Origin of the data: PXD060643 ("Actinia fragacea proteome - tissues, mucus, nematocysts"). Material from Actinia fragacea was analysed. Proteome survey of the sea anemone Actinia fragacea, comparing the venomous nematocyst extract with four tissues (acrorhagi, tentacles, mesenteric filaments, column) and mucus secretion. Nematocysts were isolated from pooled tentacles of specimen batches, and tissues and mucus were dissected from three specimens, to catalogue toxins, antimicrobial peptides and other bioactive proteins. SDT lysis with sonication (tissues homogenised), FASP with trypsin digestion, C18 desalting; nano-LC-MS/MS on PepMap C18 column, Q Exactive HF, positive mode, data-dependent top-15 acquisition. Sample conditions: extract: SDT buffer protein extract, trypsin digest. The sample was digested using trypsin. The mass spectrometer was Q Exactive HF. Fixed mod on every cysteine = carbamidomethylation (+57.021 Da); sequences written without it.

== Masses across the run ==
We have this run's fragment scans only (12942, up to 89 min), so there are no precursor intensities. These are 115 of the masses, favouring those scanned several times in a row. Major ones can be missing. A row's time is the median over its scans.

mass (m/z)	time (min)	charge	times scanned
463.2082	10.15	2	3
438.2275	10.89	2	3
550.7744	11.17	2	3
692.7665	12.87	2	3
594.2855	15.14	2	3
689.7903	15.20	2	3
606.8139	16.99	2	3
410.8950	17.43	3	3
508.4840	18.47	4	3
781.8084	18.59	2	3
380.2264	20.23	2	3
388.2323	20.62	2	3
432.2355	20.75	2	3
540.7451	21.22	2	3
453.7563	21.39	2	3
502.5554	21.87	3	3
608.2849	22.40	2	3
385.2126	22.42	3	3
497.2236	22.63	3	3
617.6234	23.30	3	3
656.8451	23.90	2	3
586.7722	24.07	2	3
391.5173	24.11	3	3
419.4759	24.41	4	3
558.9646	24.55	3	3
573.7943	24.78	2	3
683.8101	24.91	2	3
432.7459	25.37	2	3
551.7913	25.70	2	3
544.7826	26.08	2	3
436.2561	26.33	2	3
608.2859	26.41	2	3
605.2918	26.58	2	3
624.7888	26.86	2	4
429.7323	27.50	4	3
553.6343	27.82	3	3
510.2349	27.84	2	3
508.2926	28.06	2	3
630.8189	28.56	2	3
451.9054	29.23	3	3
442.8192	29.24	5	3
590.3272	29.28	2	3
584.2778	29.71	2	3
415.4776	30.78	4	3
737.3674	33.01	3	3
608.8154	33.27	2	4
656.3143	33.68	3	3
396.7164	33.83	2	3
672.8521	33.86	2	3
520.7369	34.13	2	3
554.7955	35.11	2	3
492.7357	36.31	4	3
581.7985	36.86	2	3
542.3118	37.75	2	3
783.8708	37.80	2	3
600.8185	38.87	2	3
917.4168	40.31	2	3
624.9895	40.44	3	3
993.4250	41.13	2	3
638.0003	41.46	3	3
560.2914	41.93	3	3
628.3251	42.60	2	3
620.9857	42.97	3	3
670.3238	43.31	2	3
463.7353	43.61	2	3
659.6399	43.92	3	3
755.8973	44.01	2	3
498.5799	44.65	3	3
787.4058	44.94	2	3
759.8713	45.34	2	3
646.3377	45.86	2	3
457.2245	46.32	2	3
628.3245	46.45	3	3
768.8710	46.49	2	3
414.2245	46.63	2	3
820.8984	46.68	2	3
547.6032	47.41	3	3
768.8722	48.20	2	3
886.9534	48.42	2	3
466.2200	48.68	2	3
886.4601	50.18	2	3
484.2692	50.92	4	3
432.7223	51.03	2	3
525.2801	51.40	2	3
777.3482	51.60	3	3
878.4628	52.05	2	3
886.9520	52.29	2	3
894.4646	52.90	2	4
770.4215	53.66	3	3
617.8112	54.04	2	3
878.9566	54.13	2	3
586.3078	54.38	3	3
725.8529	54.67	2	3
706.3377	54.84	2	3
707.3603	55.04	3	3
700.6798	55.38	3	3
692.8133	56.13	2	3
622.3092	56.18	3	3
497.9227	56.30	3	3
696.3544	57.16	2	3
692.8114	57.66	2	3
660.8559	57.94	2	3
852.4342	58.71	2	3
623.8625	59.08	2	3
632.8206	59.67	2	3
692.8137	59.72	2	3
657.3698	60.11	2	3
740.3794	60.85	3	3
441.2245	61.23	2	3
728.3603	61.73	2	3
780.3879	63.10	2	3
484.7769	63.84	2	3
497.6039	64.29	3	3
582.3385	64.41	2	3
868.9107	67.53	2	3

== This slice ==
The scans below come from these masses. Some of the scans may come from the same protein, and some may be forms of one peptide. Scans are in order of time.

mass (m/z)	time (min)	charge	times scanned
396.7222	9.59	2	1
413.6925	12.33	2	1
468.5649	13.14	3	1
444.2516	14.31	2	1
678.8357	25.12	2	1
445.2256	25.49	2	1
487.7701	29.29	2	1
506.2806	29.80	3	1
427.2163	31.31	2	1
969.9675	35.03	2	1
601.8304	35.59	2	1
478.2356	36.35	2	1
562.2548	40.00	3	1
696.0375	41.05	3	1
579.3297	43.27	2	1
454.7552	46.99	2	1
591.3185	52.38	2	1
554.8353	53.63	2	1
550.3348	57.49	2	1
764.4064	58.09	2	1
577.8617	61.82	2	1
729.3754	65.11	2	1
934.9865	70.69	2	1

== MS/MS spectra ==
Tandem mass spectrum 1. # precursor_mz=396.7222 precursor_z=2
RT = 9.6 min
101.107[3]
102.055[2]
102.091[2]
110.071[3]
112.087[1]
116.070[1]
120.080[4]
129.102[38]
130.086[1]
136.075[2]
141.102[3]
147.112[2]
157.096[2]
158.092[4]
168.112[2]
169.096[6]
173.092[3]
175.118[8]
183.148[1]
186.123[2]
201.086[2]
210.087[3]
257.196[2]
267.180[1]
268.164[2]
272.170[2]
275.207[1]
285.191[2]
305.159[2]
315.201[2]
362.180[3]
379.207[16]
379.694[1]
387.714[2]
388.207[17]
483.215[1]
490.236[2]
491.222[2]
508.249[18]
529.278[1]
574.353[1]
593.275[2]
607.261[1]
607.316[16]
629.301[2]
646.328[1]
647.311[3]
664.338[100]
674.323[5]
Peak identities: a1 at 101.107, imm. E at 102.055, imm. R-NH3 at 112.087, imm. F at 120.080, internal-GV-CO at 129.102, internal-GV at 157.096, y1-NH3 at 158.092, b2-H2O at 168.112, b2-NH3 at 169.096, y1 at 175.118, b2 at 186.123, a3 at 257.196, b3-H2O at 267.180, b3-NH3 at 268.164, b3 at 285.191, y2-NH3 at 305.159, y3-NH3 at 362.180, y3 at 379.207, prec-H2O++ at 387.714, prec-NH3++ at 388.207, y4-H2O at 490.236, y4-NH3 at 491.222, y4 at 508.249, y5 at 607.316, y6-H2O at 646.328, y6-NH3 at 647.311, y6 at 664.338
Proposed sequence: KGVEGFR
Confidence: 99%
Next best: -
From: Neutral and basic amino acid transport protein rBAT-like (LOC116304662, A0A6P8ITS1, Actinia tenebrosa)

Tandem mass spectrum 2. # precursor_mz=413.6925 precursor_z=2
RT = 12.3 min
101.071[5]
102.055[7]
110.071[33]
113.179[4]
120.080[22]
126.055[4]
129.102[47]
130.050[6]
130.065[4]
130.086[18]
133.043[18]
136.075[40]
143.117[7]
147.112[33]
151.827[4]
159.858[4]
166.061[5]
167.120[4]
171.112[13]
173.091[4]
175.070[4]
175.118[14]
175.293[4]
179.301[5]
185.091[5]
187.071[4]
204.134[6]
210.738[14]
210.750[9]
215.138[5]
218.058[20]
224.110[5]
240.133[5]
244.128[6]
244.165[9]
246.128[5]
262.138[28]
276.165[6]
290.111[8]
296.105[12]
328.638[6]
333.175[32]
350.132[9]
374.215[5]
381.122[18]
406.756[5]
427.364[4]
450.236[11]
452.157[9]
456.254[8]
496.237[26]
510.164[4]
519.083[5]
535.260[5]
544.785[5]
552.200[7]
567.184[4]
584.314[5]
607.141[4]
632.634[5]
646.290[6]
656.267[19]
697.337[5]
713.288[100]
Peak identities: y1-H2O at 129.102, y1-NH3 at 130.086, imm. C(cam) at 133.043, imm. Y at 136.075, a2 at 143.117, y1 at 147.112, b2 at 171.112, internal-AD at 187.071, internal-GC at 218.058, y2-H2O at 244.128, y2 at 262.138, y5++ at 328.638, y3 at 333.175, internal-YAD at 350.132, internal-GCY at 381.122, internal-GCYA at 452.157, y4 at 496.237, internal-CYAD at 510.164, y5 at 656.267, y6 at 713.288
Proposed sequence: LGCYADK
Confidence: 99%
Next best: -
From: Uncharacterized protein LOC116306860 (LOC116306860, A0A6P8J081, Actinia tenebrosa)

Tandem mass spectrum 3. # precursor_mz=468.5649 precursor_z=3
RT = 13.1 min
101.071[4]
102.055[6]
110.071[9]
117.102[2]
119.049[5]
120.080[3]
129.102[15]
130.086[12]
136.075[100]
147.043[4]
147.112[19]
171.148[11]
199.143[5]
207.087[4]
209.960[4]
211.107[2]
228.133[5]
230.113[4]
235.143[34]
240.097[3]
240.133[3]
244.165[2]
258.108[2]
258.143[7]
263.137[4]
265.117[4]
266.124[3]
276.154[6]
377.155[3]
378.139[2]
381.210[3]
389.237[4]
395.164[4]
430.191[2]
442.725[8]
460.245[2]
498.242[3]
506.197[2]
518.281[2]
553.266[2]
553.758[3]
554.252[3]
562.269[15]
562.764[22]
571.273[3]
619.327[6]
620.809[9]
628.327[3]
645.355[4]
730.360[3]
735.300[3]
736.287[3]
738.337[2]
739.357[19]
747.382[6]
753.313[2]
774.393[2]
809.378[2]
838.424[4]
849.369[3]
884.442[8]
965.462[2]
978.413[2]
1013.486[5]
Peak identities: imm. Q at 101.071, imm. E at 102.055, imm. H at 110.071, y1-H2O at 129.102, y1-NH3 at 130.086, imm. Y at 136.075, y1 at 147.112, internal-VQ at 228.133, internal-QT at 230.113, a2 at 235.143, internal-QE-H2O at 240.097, internal-QE at 258.108, y2-H2O at 258.143, b2 at 263.137, internal-HQ at 266.124, y2 at 276.154, internal-QEH-H2O at 377.155, y3 at 389.237, internal-QEH at 395.164, y7++ at 442.725, y8-H2O++ at 498.242, y4 at 518.281, y9-H2O++ at 562.269, y9-NH3++ at 562.764, y9++ at 571.273, y5 at 619.327, y10++ at 620.809, y6-NH3 at 730.360, y6 at 747.382, y7 at 884.442, y8 at 1013.486
Proposed sequence: YVQEHQTELEK
Confidence: 99%
Next best: -
From: Endothelin-converting enzyme 1-like (LOC116308221, A0A6P8J499, Actinia tenebrosa)

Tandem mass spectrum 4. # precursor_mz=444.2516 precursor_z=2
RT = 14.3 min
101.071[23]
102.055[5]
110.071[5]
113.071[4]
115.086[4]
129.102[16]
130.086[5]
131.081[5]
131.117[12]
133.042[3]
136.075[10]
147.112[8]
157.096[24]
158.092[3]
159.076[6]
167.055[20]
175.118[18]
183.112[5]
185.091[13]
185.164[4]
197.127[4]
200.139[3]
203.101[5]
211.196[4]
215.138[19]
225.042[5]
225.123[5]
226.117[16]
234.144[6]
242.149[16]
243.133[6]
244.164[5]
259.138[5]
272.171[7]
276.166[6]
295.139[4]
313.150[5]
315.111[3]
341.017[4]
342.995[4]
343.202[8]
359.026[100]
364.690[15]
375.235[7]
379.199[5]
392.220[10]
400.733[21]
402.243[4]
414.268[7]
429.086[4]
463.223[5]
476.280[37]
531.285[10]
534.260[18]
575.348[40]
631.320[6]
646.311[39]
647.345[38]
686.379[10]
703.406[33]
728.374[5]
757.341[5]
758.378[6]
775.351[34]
Peak identities: no assignments
Proposed sequence: none found

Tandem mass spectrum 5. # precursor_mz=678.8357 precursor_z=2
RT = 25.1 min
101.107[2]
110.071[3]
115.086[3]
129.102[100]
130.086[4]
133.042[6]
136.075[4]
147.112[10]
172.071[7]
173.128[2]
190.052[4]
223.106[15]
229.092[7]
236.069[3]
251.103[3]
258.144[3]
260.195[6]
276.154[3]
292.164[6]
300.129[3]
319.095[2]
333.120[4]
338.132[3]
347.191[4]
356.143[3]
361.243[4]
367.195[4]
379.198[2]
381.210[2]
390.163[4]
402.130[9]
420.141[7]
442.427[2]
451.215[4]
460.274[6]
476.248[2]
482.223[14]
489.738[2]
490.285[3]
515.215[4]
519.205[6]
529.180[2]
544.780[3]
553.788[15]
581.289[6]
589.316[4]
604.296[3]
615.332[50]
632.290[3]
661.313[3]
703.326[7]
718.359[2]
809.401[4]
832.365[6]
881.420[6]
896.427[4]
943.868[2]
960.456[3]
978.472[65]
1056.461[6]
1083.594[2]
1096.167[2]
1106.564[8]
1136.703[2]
Peak identities: imm. K at 101.107, y1-H2O at 129.102, y1-NH3 at 130.086, imm. Y at 136.075, y1 at 147.112, a2 at 223.106, b2 at 251.103, y2-H2O at 258.144, y2 at 276.154, y3 at 347.191, b3 at 379.198, internal-PYE at 390.163, y4 at 460.274, b4 at 476.248, y8++ at 489.738, internal-PYEE at 519.205, y9-H2O++ at 544.780, y9++ at 553.788, y5 at 589.316, internal-PYEEL at 632.290, internal-PYEELA at 703.326, y6 at 718.359, y7 at 881.420, y8-H2O at 960.456, y8 at 978.472, y9 at 1106.564
Proposed sequence: SYKPYEELAEK
Confidence: 99%
Next best: -
From: Hemicentin-2-like (LOC116286844, A0A6P8H9X0, Actinia tenebrosa)

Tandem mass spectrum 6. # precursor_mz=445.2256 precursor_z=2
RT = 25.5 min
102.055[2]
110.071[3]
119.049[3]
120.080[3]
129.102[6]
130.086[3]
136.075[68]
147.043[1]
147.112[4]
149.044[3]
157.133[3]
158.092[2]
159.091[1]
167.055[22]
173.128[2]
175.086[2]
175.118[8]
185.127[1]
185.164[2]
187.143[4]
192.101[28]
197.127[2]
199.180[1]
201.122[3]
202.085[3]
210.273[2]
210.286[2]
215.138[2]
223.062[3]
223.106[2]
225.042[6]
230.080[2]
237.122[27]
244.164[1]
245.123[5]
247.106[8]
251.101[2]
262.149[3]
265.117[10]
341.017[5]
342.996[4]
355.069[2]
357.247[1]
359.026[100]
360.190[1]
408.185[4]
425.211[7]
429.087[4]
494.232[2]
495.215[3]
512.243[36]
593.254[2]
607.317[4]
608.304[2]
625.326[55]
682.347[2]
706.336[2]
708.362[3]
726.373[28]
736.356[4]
Peak identities: no assignments
Proposed sequence: unidentified

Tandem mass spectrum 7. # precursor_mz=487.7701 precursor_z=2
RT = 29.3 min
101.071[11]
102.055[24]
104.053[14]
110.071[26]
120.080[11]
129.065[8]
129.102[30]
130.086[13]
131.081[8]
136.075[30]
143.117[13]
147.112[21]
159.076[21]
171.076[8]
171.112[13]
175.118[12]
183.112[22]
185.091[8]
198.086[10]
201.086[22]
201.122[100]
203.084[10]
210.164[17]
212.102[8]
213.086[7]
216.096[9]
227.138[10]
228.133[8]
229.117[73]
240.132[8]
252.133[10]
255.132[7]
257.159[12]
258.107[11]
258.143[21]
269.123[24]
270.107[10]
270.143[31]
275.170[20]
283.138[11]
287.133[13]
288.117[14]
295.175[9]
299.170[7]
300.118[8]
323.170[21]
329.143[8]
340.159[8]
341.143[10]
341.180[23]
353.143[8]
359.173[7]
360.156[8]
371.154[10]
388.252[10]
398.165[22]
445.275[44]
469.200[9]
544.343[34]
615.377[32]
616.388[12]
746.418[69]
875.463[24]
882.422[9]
Peak identities: imm. Q at 101.071, imm. E at 102.055, imm. M at 104.053, y1-H2O at 129.102, y1-NH3 at 130.086, internal-AV-CO at 143.117, y1 at 147.112, internal-AV at 171.112, a2 at 201.122, internal-MA at 203.084, internal-AVG at 228.133, b2 at 229.117, y2-H2O at 257.159, y2-NH3 at 258.143, y2 at 275.170, internal-GLQ at 299.170, internal-MAVG at 359.173, b3 at 360.156, y3 at 388.252, y4 at 445.275, y5 at 544.343, y6 at 615.377, y7 at 746.418, y8 at 875.463
Proposed sequence: VEMAVGLQK
Confidence: 99%
Next best: -
From: 60S ribosomal protein L36 (LOC116291596, A0A6P8HDY7, Actinia tenebrosa)

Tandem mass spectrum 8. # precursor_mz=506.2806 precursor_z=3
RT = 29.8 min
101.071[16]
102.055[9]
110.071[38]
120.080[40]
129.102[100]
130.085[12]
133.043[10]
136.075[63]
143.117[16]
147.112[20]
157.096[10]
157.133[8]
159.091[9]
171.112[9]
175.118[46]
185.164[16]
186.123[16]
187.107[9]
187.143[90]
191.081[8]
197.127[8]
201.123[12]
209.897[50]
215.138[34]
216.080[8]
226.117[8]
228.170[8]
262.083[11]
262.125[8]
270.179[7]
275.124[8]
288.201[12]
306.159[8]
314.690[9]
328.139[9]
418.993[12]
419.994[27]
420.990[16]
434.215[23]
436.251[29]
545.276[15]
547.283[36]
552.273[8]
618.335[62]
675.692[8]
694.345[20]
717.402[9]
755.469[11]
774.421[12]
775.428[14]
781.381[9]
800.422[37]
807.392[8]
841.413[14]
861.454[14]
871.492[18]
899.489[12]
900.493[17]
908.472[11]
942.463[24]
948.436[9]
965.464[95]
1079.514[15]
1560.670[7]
Peak identities: imm. Q at 101.071, imm. E at 102.055, y1 at 175.118, y2 at 306.159, y3 at 434.215, y5 at 618.335, y6 at 717.402, y7 at 774.421, b7 at 800.422, y8 at 861.454, a8 at 871.492, b8 at 899.489
Proposed sequence: KREEISGVLAQMR
Confidence: 99%
Next best: -
From: 60S ribosomal protein L36 (LOC116291596, A0A6P8HDY7, Actinia tenebrosa)

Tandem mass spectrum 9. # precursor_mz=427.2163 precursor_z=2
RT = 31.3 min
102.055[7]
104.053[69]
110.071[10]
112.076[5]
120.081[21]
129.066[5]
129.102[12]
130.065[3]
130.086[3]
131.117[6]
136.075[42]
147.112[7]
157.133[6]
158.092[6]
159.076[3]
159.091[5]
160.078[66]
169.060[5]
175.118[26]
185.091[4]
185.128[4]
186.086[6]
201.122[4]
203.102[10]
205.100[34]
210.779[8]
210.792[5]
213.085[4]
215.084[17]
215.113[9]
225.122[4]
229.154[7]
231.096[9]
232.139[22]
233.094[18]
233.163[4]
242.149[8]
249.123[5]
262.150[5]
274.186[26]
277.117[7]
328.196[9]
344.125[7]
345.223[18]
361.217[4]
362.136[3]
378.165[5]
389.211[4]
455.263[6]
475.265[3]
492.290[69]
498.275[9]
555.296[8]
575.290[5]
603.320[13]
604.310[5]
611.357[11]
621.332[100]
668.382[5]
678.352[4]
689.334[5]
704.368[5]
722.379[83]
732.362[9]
Peak identities: imm. E at 102.055, imm. M at 104.053, imm. F at 120.081, y1-NH3 at 158.092, y1 at 175.118, internal-TE-CO at 203.102, a2 at 205.100, internal-TE-H2O at 213.085, b2-H2O at 215.084, y2-NH3 at 215.113, internal-TE at 231.096, y2 at 232.139, b2 at 233.094, internal-EF-CO at 249.123, internal-EF at 277.117, y3-NH3 at 328.196, b3-H2O at 344.125, y3 at 345.223, b3 at 362.136, internal-TEF at 378.165, y4-NH3 at 475.265, y4 at 492.290, y5-H2O at 603.320, y5-NH3 at 604.310, y5 at 621.332, y6-H2O at 704.368, y6 at 722.379
Proposed sequence: MTEFLGR
Confidence: 99%
Next best: -
From: Uncharacterized protein LOC116302554 (LOC116302554, A0A6P8IME2, Actinia tenebrosa)

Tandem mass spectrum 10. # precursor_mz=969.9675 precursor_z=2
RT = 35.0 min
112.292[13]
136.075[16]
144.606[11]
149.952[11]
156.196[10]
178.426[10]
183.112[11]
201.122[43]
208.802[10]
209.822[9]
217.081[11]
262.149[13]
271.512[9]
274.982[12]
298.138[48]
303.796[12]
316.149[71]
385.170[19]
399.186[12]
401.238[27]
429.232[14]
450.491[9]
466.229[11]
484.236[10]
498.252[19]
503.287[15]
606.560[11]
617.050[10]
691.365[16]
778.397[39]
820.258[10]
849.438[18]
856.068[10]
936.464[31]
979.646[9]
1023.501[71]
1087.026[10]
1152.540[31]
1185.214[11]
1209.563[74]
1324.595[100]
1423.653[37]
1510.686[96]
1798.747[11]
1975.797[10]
Peak identities: b2-H2O at 183.112, b2 at 201.122, internal-TD at 217.081, y2 at 262.149, b3-H2O at 298.138, b3 at 316.149, a4 at 401.238, b4 at 429.232, b5-H2O at 498.252, y4 at 503.287, y6 at 691.365, y7 at 778.397, y8 at 849.438, y9 at 936.464, y10 at 1023.501, y11 at 1152.540, y12 at 1209.563, y13 at 1324.595, y14 at 1423.653, y15 at 1510.686
Proposed sequence: VTDISVDGESSASSTQLSR
Confidence: 99%
Next best: -
From: 28 kDa heat- and acid-stable phosphoprotein-like (LOC116298913, A0A6P8I5Y7, Actinia tenebrosa)

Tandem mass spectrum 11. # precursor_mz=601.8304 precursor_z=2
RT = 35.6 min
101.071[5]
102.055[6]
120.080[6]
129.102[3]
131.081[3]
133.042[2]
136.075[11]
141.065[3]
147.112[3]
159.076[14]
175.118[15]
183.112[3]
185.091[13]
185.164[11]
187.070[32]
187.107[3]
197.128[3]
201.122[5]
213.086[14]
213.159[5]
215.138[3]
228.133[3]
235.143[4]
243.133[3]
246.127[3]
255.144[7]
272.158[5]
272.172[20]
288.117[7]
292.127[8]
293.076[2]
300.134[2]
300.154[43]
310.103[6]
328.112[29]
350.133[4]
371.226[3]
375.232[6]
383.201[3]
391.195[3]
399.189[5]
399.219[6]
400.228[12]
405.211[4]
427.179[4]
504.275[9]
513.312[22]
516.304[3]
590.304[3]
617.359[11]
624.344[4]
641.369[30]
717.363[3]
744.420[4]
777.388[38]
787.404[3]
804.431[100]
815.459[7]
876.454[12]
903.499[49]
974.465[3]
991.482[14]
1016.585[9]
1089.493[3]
Peak identities: imm. Q at 101.071, imm. E at 102.055, imm. Y at 136.075, a2 at 159.076, y1 at 175.118, internal-IV-CO at 185.164, b2 at 187.070, internal-IV at 213.159, internal-EI-CO at 215.138, internal-EI at 243.133, y2-NH3 at 255.144, a3 at 272.158, y2 at 272.172, internal-YQ at 292.127, b3 at 300.154, a4 at 371.226, y3-NH3 at 383.201, internal-VYQ at 391.195, b4 at 399.219, y3 at 400.228, internal-YQI at 405.211, y4 at 513.312, y5-NH3 at 624.344, y5 at 641.369, y6-NH3 at 787.404, y6 at 804.431, y7 at 903.499, y8 at 1016.585
Proposed sequence: GEIVYQIQPR
Confidence: 99%
Next best: -
From: Neutral and basic amino acid transport protein rBAT-like (LOC116304662, A0A6P8ITS1, Actinia tenebrosa)

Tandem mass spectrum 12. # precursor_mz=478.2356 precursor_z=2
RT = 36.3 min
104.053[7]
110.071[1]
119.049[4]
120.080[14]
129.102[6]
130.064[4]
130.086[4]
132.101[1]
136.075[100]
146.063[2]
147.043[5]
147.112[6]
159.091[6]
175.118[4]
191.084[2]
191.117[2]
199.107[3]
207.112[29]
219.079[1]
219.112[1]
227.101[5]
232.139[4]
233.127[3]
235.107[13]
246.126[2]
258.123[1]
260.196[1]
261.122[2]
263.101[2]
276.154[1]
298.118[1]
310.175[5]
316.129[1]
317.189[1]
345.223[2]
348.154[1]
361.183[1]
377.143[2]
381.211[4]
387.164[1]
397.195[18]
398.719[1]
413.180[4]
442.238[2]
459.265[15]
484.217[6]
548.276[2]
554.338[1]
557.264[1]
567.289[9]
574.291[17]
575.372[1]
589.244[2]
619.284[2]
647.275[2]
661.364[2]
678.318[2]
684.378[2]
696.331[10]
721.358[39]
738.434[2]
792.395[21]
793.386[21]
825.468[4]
Peak identities: imm. F at 120.080, imm. Y at 136.075, y1 at 175.118, internal-AF-CO at 191.117, a2 at 207.112, internal-AF at 219.112, y2 at 232.139, b2 at 235.107, internal-FD at 263.101, y3 at 345.223, y6++ at 361.183, internal-FDN at 377.143, y4-NH3 at 442.238, y4 at 459.265, y5-NH3 at 557.264, y5 at 574.291, y6 at 721.358, y7 at 792.395
Proposed sequence: YAFDNIGR
Confidence: 99%
Next best: -
From: Endothelin-converting enzyme 1-like (LOC116308221, A0A6P8J499, Actinia tenebrosa)

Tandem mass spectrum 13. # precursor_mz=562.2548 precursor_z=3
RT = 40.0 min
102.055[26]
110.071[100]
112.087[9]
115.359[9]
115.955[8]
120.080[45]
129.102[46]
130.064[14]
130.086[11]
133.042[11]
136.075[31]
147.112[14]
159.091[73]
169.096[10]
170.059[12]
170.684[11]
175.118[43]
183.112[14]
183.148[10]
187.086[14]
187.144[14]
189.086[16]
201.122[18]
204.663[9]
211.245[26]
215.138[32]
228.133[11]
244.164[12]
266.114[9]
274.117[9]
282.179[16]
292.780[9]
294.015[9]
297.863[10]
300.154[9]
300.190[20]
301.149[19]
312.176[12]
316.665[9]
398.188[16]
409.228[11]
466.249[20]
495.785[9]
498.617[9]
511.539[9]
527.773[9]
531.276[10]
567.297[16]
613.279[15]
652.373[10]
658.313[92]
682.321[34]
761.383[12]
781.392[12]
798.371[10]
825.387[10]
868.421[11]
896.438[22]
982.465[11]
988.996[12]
Peak identities: a1 at 102.055, imm. H at 110.071, imm. R-NH3 at 112.087, imm. W at 159.091, y1 at 175.118, a2 at 189.086, internal-NSV at 301.149, y2 at 312.176, y3 at 409.228, y4 at 466.249, y5 at 567.297, y6 at 682.321, y7 at 781.392, y8 at 868.421, y9 at 982.465
Proposed sequence: ESWNWNSVDTGPHR
Confidence: 99%
Next best: -
From: alpha-L-fucosidase (LOC116289591, A0A6P8HA12, Actinia tenebrosa)

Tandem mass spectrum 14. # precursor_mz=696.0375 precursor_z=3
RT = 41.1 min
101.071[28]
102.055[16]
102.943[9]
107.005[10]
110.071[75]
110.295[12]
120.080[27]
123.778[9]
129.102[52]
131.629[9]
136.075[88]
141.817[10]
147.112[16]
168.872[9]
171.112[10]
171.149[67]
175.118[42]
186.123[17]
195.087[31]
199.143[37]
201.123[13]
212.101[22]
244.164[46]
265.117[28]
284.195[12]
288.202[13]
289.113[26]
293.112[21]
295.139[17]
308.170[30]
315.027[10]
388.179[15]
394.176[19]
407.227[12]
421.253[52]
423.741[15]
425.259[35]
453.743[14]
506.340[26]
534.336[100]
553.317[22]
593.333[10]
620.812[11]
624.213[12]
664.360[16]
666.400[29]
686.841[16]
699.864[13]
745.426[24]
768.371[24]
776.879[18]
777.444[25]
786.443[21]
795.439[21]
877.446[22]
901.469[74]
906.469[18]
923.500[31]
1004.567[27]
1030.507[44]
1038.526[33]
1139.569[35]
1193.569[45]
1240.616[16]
Peak identities: imm. Q at 101.071, imm. E at 102.055, imm. H at 110.071, internal-GL at 171.112, y1 at 175.118, b2 at 195.087, internal-PN at 212.101, internal-GLL at 284.195, y2 at 288.202, b3 at 308.170, b4 at 421.253, b8++ at 423.741, y3 at 425.259, y7-NH3++ at 453.743, a5 at 506.340, b5 at 534.336, y4 at 553.317, y10++ at 620.812, y5 at 666.400, b7 at 745.426, y13-NH3++ at 768.371, y13++ at 776.879, y6-H2O at 777.444, y6 at 795.439, y7-NH3 at 906.469, y7 at 923.500, y8 at 1038.526, y9 at 1139.569, y10 at 1240.616
Proposed sequence: HGLLLPNTTTDQELQHIR
Confidence: 99%
Next best: -
From: Eukaryotic translation initiation factor 6 (LOC116293109, A0A6P8HKQ6, Actinia tenebrosa)

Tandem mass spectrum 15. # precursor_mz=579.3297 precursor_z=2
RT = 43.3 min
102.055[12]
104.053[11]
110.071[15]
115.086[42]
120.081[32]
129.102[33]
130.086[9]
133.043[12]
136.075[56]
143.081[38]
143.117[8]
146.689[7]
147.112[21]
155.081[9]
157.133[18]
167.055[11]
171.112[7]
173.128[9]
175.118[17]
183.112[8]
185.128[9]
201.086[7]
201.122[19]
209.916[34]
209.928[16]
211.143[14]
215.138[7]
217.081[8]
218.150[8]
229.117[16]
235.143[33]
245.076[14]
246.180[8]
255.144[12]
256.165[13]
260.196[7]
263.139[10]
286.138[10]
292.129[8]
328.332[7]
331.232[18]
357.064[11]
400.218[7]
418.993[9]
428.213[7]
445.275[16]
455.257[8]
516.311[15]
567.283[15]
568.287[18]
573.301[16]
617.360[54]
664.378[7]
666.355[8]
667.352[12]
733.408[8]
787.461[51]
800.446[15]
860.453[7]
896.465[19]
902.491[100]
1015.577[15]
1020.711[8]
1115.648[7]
Peak identities: a2 at 115.086, y1-H2O at 129.102, y1-NH3 at 130.086, b2 at 143.081, y1 at 147.112, y2-NH3 at 201.122, y2 at 218.150, b3 at 256.165, internal-IDG at 286.138, y3 at 331.232, a5 at 400.218, b5 at 428.213, y4 at 445.275, y5 at 516.311, y6 at 617.360, y8 at 787.461, y9 at 902.491, y10 at 1015.577
Proposed sequence: AAIDGLTANLAK
Confidence: 99%
Next best: -
From: Uncharacterized protein LOC116306307 (LOC116306307, A0A6P8J268, Actinia tenebrosa)

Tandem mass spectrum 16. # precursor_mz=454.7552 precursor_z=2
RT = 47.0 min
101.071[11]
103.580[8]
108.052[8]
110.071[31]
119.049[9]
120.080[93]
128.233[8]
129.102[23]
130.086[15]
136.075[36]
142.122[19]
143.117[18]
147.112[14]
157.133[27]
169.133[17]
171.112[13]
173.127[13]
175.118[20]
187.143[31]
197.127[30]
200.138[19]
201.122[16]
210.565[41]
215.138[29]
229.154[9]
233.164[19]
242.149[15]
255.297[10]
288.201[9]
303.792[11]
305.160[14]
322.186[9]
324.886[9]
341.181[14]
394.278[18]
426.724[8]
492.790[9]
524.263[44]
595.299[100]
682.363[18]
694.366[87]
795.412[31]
Peak identities: imm. F at 120.080, internal-VA-CO at 143.117, internal-VA at 171.112, internal-TV-CO at 173.127, y1 at 175.118, a2 at 187.143, b2-H2O at 197.127, internal-TV at 201.122, b2 at 215.138, internal-VAA at 242.149, y2-NH3 at 305.160, y2 at 322.186, y4 at 524.263, y5 at 595.299, y6 at 694.366, y7 at 795.412
Proposed sequence: LTVAAMFR
Confidence: 99%
Next best: -
From: Tubulin beta chain (LOC116303497, A0A6P8IPW0, Actinia tenebrosa)

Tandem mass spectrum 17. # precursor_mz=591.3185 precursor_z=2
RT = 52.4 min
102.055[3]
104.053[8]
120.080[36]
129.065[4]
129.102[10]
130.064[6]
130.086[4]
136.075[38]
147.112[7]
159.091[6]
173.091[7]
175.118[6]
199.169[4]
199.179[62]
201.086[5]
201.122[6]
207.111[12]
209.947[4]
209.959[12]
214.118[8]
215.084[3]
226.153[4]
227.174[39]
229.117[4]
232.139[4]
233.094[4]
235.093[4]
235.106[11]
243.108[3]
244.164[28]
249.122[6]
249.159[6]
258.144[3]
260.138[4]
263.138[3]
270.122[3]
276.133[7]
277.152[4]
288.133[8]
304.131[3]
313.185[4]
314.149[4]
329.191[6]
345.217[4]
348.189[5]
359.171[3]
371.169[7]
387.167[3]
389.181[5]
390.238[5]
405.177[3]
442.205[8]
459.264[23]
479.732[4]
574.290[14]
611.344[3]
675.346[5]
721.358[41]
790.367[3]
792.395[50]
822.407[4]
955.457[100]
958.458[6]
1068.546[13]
Against scan 12, the neutral mass is about 226.17 Da heavier. The peaks in common include that scan's y1, y2, y4, y5, y6 and y7.
Peak identities: imm. F at 120.080, imm. Y at 136.075, y1 at 175.118, a2 at 199.179, internal-YA-CO at 207.111, b2 at 227.174, y2 at 232.139, internal-YA at 235.106, internal-LY-CO at 249.159, internal-LY at 277.152, internal-LYA at 348.189, b3 at 390.238, y4 at 459.264, y5 at 574.290, y6 at 721.358, y7 at 792.395, y8 at 955.457, y9 at 1068.546
Proposed sequence: ILYAFDNIGR
Confidence: 99%
Next best: -
From: Endothelin-converting enzyme 1-like (LOC116308221, A0A6P8J499, Actinia tenebrosa)

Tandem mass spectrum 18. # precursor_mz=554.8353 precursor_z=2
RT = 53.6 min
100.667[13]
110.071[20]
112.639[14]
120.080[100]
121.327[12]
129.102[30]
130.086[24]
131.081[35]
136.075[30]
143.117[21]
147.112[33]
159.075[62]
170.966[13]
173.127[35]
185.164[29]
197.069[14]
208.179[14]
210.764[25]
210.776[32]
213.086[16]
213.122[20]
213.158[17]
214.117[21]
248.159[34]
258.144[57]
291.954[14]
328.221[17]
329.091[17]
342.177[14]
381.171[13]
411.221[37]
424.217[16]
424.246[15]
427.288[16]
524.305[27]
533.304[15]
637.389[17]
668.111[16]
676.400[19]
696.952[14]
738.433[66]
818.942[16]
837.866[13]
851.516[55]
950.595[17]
Peak identities: y1-H2O at 129.102, y1-NH3 at 130.086, a2 at 131.081, imm. Y at 136.075, y1 at 147.112, b2 at 159.075, internal-VL-CO at 185.164, internal-VL at 213.158, y2 at 248.159, b3 at 258.144, internal-LTL at 328.221, y3 at 411.221, internal-VLTL at 427.288, y4 at 524.305, y5 at 637.389, y6 at 738.433, y7 at 851.516, y8 at 950.595
Proposed sequence: SAVLTLLYTK
Confidence: 99%
Next best: -
From: Hemicentin-2-like (LOC116286844, A0A6P8H9X0, Actinia tenebrosa)

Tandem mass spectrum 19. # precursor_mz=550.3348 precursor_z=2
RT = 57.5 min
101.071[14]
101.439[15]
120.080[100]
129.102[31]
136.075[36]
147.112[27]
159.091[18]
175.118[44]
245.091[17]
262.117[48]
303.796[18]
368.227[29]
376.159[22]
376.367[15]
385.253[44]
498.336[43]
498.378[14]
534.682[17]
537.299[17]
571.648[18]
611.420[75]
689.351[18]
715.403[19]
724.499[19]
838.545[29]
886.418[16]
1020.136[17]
Peak identities: imm. F at 120.080, y1 at 175.118, b2-NH3 at 245.091, b2 at 262.117, y3-NH3 at 368.227, b3 at 376.159, y3 at 385.253, y4 at 498.336, y5 at 611.420, b6 at 715.403, y6 at 724.499, y7 at 838.545
Proposed sequence: FNNILIPLR
Confidence: 99%
Next best: -
From: Tyrosine-protein kinase receptor (LOC116295015, A0A6P8HTK6, Actinia tenebrosa)

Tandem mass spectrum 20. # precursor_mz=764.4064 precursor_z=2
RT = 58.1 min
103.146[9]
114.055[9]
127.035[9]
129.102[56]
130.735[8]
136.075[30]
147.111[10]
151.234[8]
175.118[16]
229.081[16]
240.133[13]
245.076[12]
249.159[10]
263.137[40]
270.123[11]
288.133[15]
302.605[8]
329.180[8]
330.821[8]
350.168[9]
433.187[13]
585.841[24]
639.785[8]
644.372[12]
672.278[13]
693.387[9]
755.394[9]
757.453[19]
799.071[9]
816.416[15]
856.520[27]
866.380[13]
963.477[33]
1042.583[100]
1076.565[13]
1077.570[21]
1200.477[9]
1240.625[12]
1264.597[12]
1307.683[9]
Peak identities: no assignments
Proposed sequence: unknown

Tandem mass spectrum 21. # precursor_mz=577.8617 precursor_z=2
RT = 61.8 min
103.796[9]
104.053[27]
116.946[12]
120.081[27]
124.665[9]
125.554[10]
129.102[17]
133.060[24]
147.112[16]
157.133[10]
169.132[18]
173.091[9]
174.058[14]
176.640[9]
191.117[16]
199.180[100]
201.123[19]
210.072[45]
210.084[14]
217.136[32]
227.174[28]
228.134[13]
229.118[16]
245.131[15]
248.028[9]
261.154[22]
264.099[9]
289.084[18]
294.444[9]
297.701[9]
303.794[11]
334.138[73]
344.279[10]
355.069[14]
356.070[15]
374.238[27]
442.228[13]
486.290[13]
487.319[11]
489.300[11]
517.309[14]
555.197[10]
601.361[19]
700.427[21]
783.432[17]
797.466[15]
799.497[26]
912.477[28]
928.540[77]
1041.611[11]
Peak identities: y1-H2O at 129.102, y1 at 147.112, a2 at 199.180, b2 at 227.174, internal-LGG at 228.134, y3 at 261.154, y4 at 374.238, internal-EVVN at 442.228, y5 at 487.319, y6 at 601.361, y7 at 700.427, y8 at 799.497, y9 at 928.540, y10 at 1041.611
Proposed sequence: IIEVVNLLGGK
Confidence: 99%
Next best: -
From: Endothelin-converting enzyme 2-like (LOC116293611, A0A6P8HWH2, Actinia tenebrosa)

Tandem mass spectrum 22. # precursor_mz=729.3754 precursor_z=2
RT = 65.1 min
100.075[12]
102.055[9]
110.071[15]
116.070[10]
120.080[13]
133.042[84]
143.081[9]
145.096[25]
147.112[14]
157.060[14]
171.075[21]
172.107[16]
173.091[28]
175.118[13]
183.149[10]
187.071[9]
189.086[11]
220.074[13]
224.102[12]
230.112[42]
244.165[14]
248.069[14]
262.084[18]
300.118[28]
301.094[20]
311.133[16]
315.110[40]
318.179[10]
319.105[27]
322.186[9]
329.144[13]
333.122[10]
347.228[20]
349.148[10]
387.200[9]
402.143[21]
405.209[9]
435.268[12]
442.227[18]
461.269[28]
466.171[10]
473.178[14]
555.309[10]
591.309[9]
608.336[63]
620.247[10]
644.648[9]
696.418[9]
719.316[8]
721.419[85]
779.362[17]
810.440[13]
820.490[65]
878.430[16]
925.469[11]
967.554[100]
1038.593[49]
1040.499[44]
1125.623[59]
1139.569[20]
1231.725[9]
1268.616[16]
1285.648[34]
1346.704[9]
Peak identities: imm. F at 120.080, imm. C(cam) at 133.042, a2 at 145.096, y1 at 147.112, b2 at 173.091, internal-CS-CO at 220.074, internal-CS at 248.069, internal-TC at 262.084, internal-CSA-H2O at 301.094, b3-H2O at 315.110, internal-AFV at 318.179, internal-CSA at 319.105, b3 at 333.122, y3 at 347.228, internal-FNS at 349.148, b4-H2O at 402.143, internal-SAFV at 405.209, y4 at 461.269, internal-CSAF at 466.171, b5-H2O at 473.178, y5-NH3 at 591.309, y5 at 608.336, b6-H2O at 620.247, b7-H2O at 719.316, y6 at 721.419, y7 at 820.490, y8 at 967.554, y9 at 1038.593, y10 at 1125.623, y11-NH3 at 1268.616, y11 at 1285.648
Proposed sequence: ATCSAFVIFNSLK
Confidence: 99%
Next best: -
From: CSC1-like protein ERD4 (LOC116293718, A0A6P8HWT3, Actinia tenebrosa)

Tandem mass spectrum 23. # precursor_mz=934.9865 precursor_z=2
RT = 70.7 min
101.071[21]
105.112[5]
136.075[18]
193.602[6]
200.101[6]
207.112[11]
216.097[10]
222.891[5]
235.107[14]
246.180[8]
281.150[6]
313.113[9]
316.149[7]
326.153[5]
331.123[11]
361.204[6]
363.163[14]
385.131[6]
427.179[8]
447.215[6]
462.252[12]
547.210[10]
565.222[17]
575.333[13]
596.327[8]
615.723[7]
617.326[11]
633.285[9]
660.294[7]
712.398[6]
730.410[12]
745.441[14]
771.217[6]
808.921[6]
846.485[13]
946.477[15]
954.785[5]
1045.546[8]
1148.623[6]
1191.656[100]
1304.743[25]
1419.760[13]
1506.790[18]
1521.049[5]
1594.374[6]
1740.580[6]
Peak identities: imm. Q at 101.071, imm. Y at 136.075, internal-AQ at 200.101, a2 at 207.112, internal-QS at 216.097, b2 at 235.107, y2 at 246.180, internal-QSD-H2O at 313.113, internal-SDL at 316.149, internal-QSD at 331.123, y3 at 361.204, b3 at 363.163, y4 at 462.252, b5-H2O at 547.210, b5 at 565.222, y5 at 575.333, y11++ at 596.327, internal-PTFTGL at 617.326, b6-H2O at 660.294, y7 at 745.441, y15-H2O++ at 808.921, y8 at 846.485, y11 at 1191.656, y12 at 1304.743, y13 at 1419.760, y14 at 1506.790
Proposed sequence: YAQSDLPTFTGLITDVK
Confidence: 99%
Next best: -
From: Neutral and basic amino acid transport protein rBAT-like (LOC116304662, A0A6P8ITS1, Actinia tenebrosa)

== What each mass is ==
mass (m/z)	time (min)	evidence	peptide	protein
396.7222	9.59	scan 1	KGVEGFR	Neutral and basic amino acid transport protein rBAT-like (A0A6P8ITS1)
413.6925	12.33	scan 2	LGCYADK	Uncharacterized protein LOC116306860 (A0A6P8J081)
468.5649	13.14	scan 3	YVQEHQTELEK	Endothelin-converting enzyme 1-like (A0A6P8J499)
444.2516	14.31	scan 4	unassigned	-
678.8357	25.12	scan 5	SYKPYEELAEK	Hemicentin-2-like (A0A6P8H9X0)
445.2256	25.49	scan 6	unassigned	-
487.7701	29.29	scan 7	VEMAVGLQK	60S ribosomal protein L36 (A0A6P8HDY7)
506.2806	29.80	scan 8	KREEISGVLAQMR	60S ribosomal protein L36 (A0A6P8HDY7)
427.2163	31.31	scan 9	MTEFLGR	Uncharacterized protein LOC116302554 (A0A6P8IME2)
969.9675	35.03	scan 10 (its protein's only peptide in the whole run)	VTDISVDGESSASSTQLSR	28 kDa heat- and acid-stable phosphoprotein-like (A0A6P8I5Y7) (rests on one peptide)
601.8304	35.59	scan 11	GEIVYQIQPR	Neutral and basic amino acid transport protein rBAT-like (A0A6P8ITS1)
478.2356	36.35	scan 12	YAFDNIGR	Endothelin-converting enzyme 1-like (A0A6P8J499)
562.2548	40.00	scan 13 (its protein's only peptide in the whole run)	ESWNWNSVDTGPHR	alpha-L-fucosidase (A0A6P8HA12) (rests on one peptide)
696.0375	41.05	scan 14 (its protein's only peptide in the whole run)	HGLLLPNTTTDQELQHIR	Eukaryotic translation initiation factor 6 (A0A6P8HKQ6) (rests on one peptide)
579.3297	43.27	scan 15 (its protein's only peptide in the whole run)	AAIDGLTANLAK	Uncharacterized protein LOC116306307 (A0A6P8J268) (rests on one peptide)
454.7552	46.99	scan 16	LTVAAMFR	Tubulin beta chain (A0A6P8IPW0)
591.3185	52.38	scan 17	ILYAFDNIGR	Endothelin-converting enzyme 1-like (A0A6P8J499)
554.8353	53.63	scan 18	SAVLTLLYTK	Hemicentin-2-like (A0A6P8H9X0)
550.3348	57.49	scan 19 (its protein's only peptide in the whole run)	FNNILIPLR	Tyrosine-protein kinase receptor (A0A6P8HTK6) (rests on one peptide)
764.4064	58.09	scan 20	unassigned	-
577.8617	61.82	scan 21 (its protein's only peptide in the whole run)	IIEVVNLLGGK	Endothelin-converting enzyme 2-like (A0A6P8HWH2) (rests on one peptide)
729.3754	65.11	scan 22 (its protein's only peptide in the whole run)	ATCSAFVIFNSLK	CSC1-like protein ERD4 (A0A6P8HWT3) (rests on one peptide)
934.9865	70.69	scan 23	YAQSDLPTFTGLITDVK	Neutral and basic amino acid transport protein rBAT-like (A0A6P8ITS1)

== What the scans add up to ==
- Scans 1, 11 and 23: 3 peptides of Neutral and basic amino acid transport protein rBAT-like (LOC116304662, A0A6P8ITS1, Actinia tenebrosa). These scans cover residues 84-93, 252-258 and 334-350 of its 568 residues.
- Scans 3, 12 and 17: 3 peptides of Endothelin-converting enzyme 1-like (LOC116308221, A0A6P8J499, Actinia tenebrosa). These scans cover residues 72-82 and 236-245 of its 407 residues.
- Scans 5 and 18: 2 peptides of Hemicentin-2-like (LOC116286844, A0A6P8H9X0, Actinia tenebrosa). These scans cover residues 241-251 and 498-507 of its 601 residues.
- Scans 7 and 8: 2 peptides of 60S ribosomal protein L36 (LOC116291596, A0A6P8HDY7, Actinia tenebrosa). These scans cover residues 5-13 and 86-98 of its 102 residues.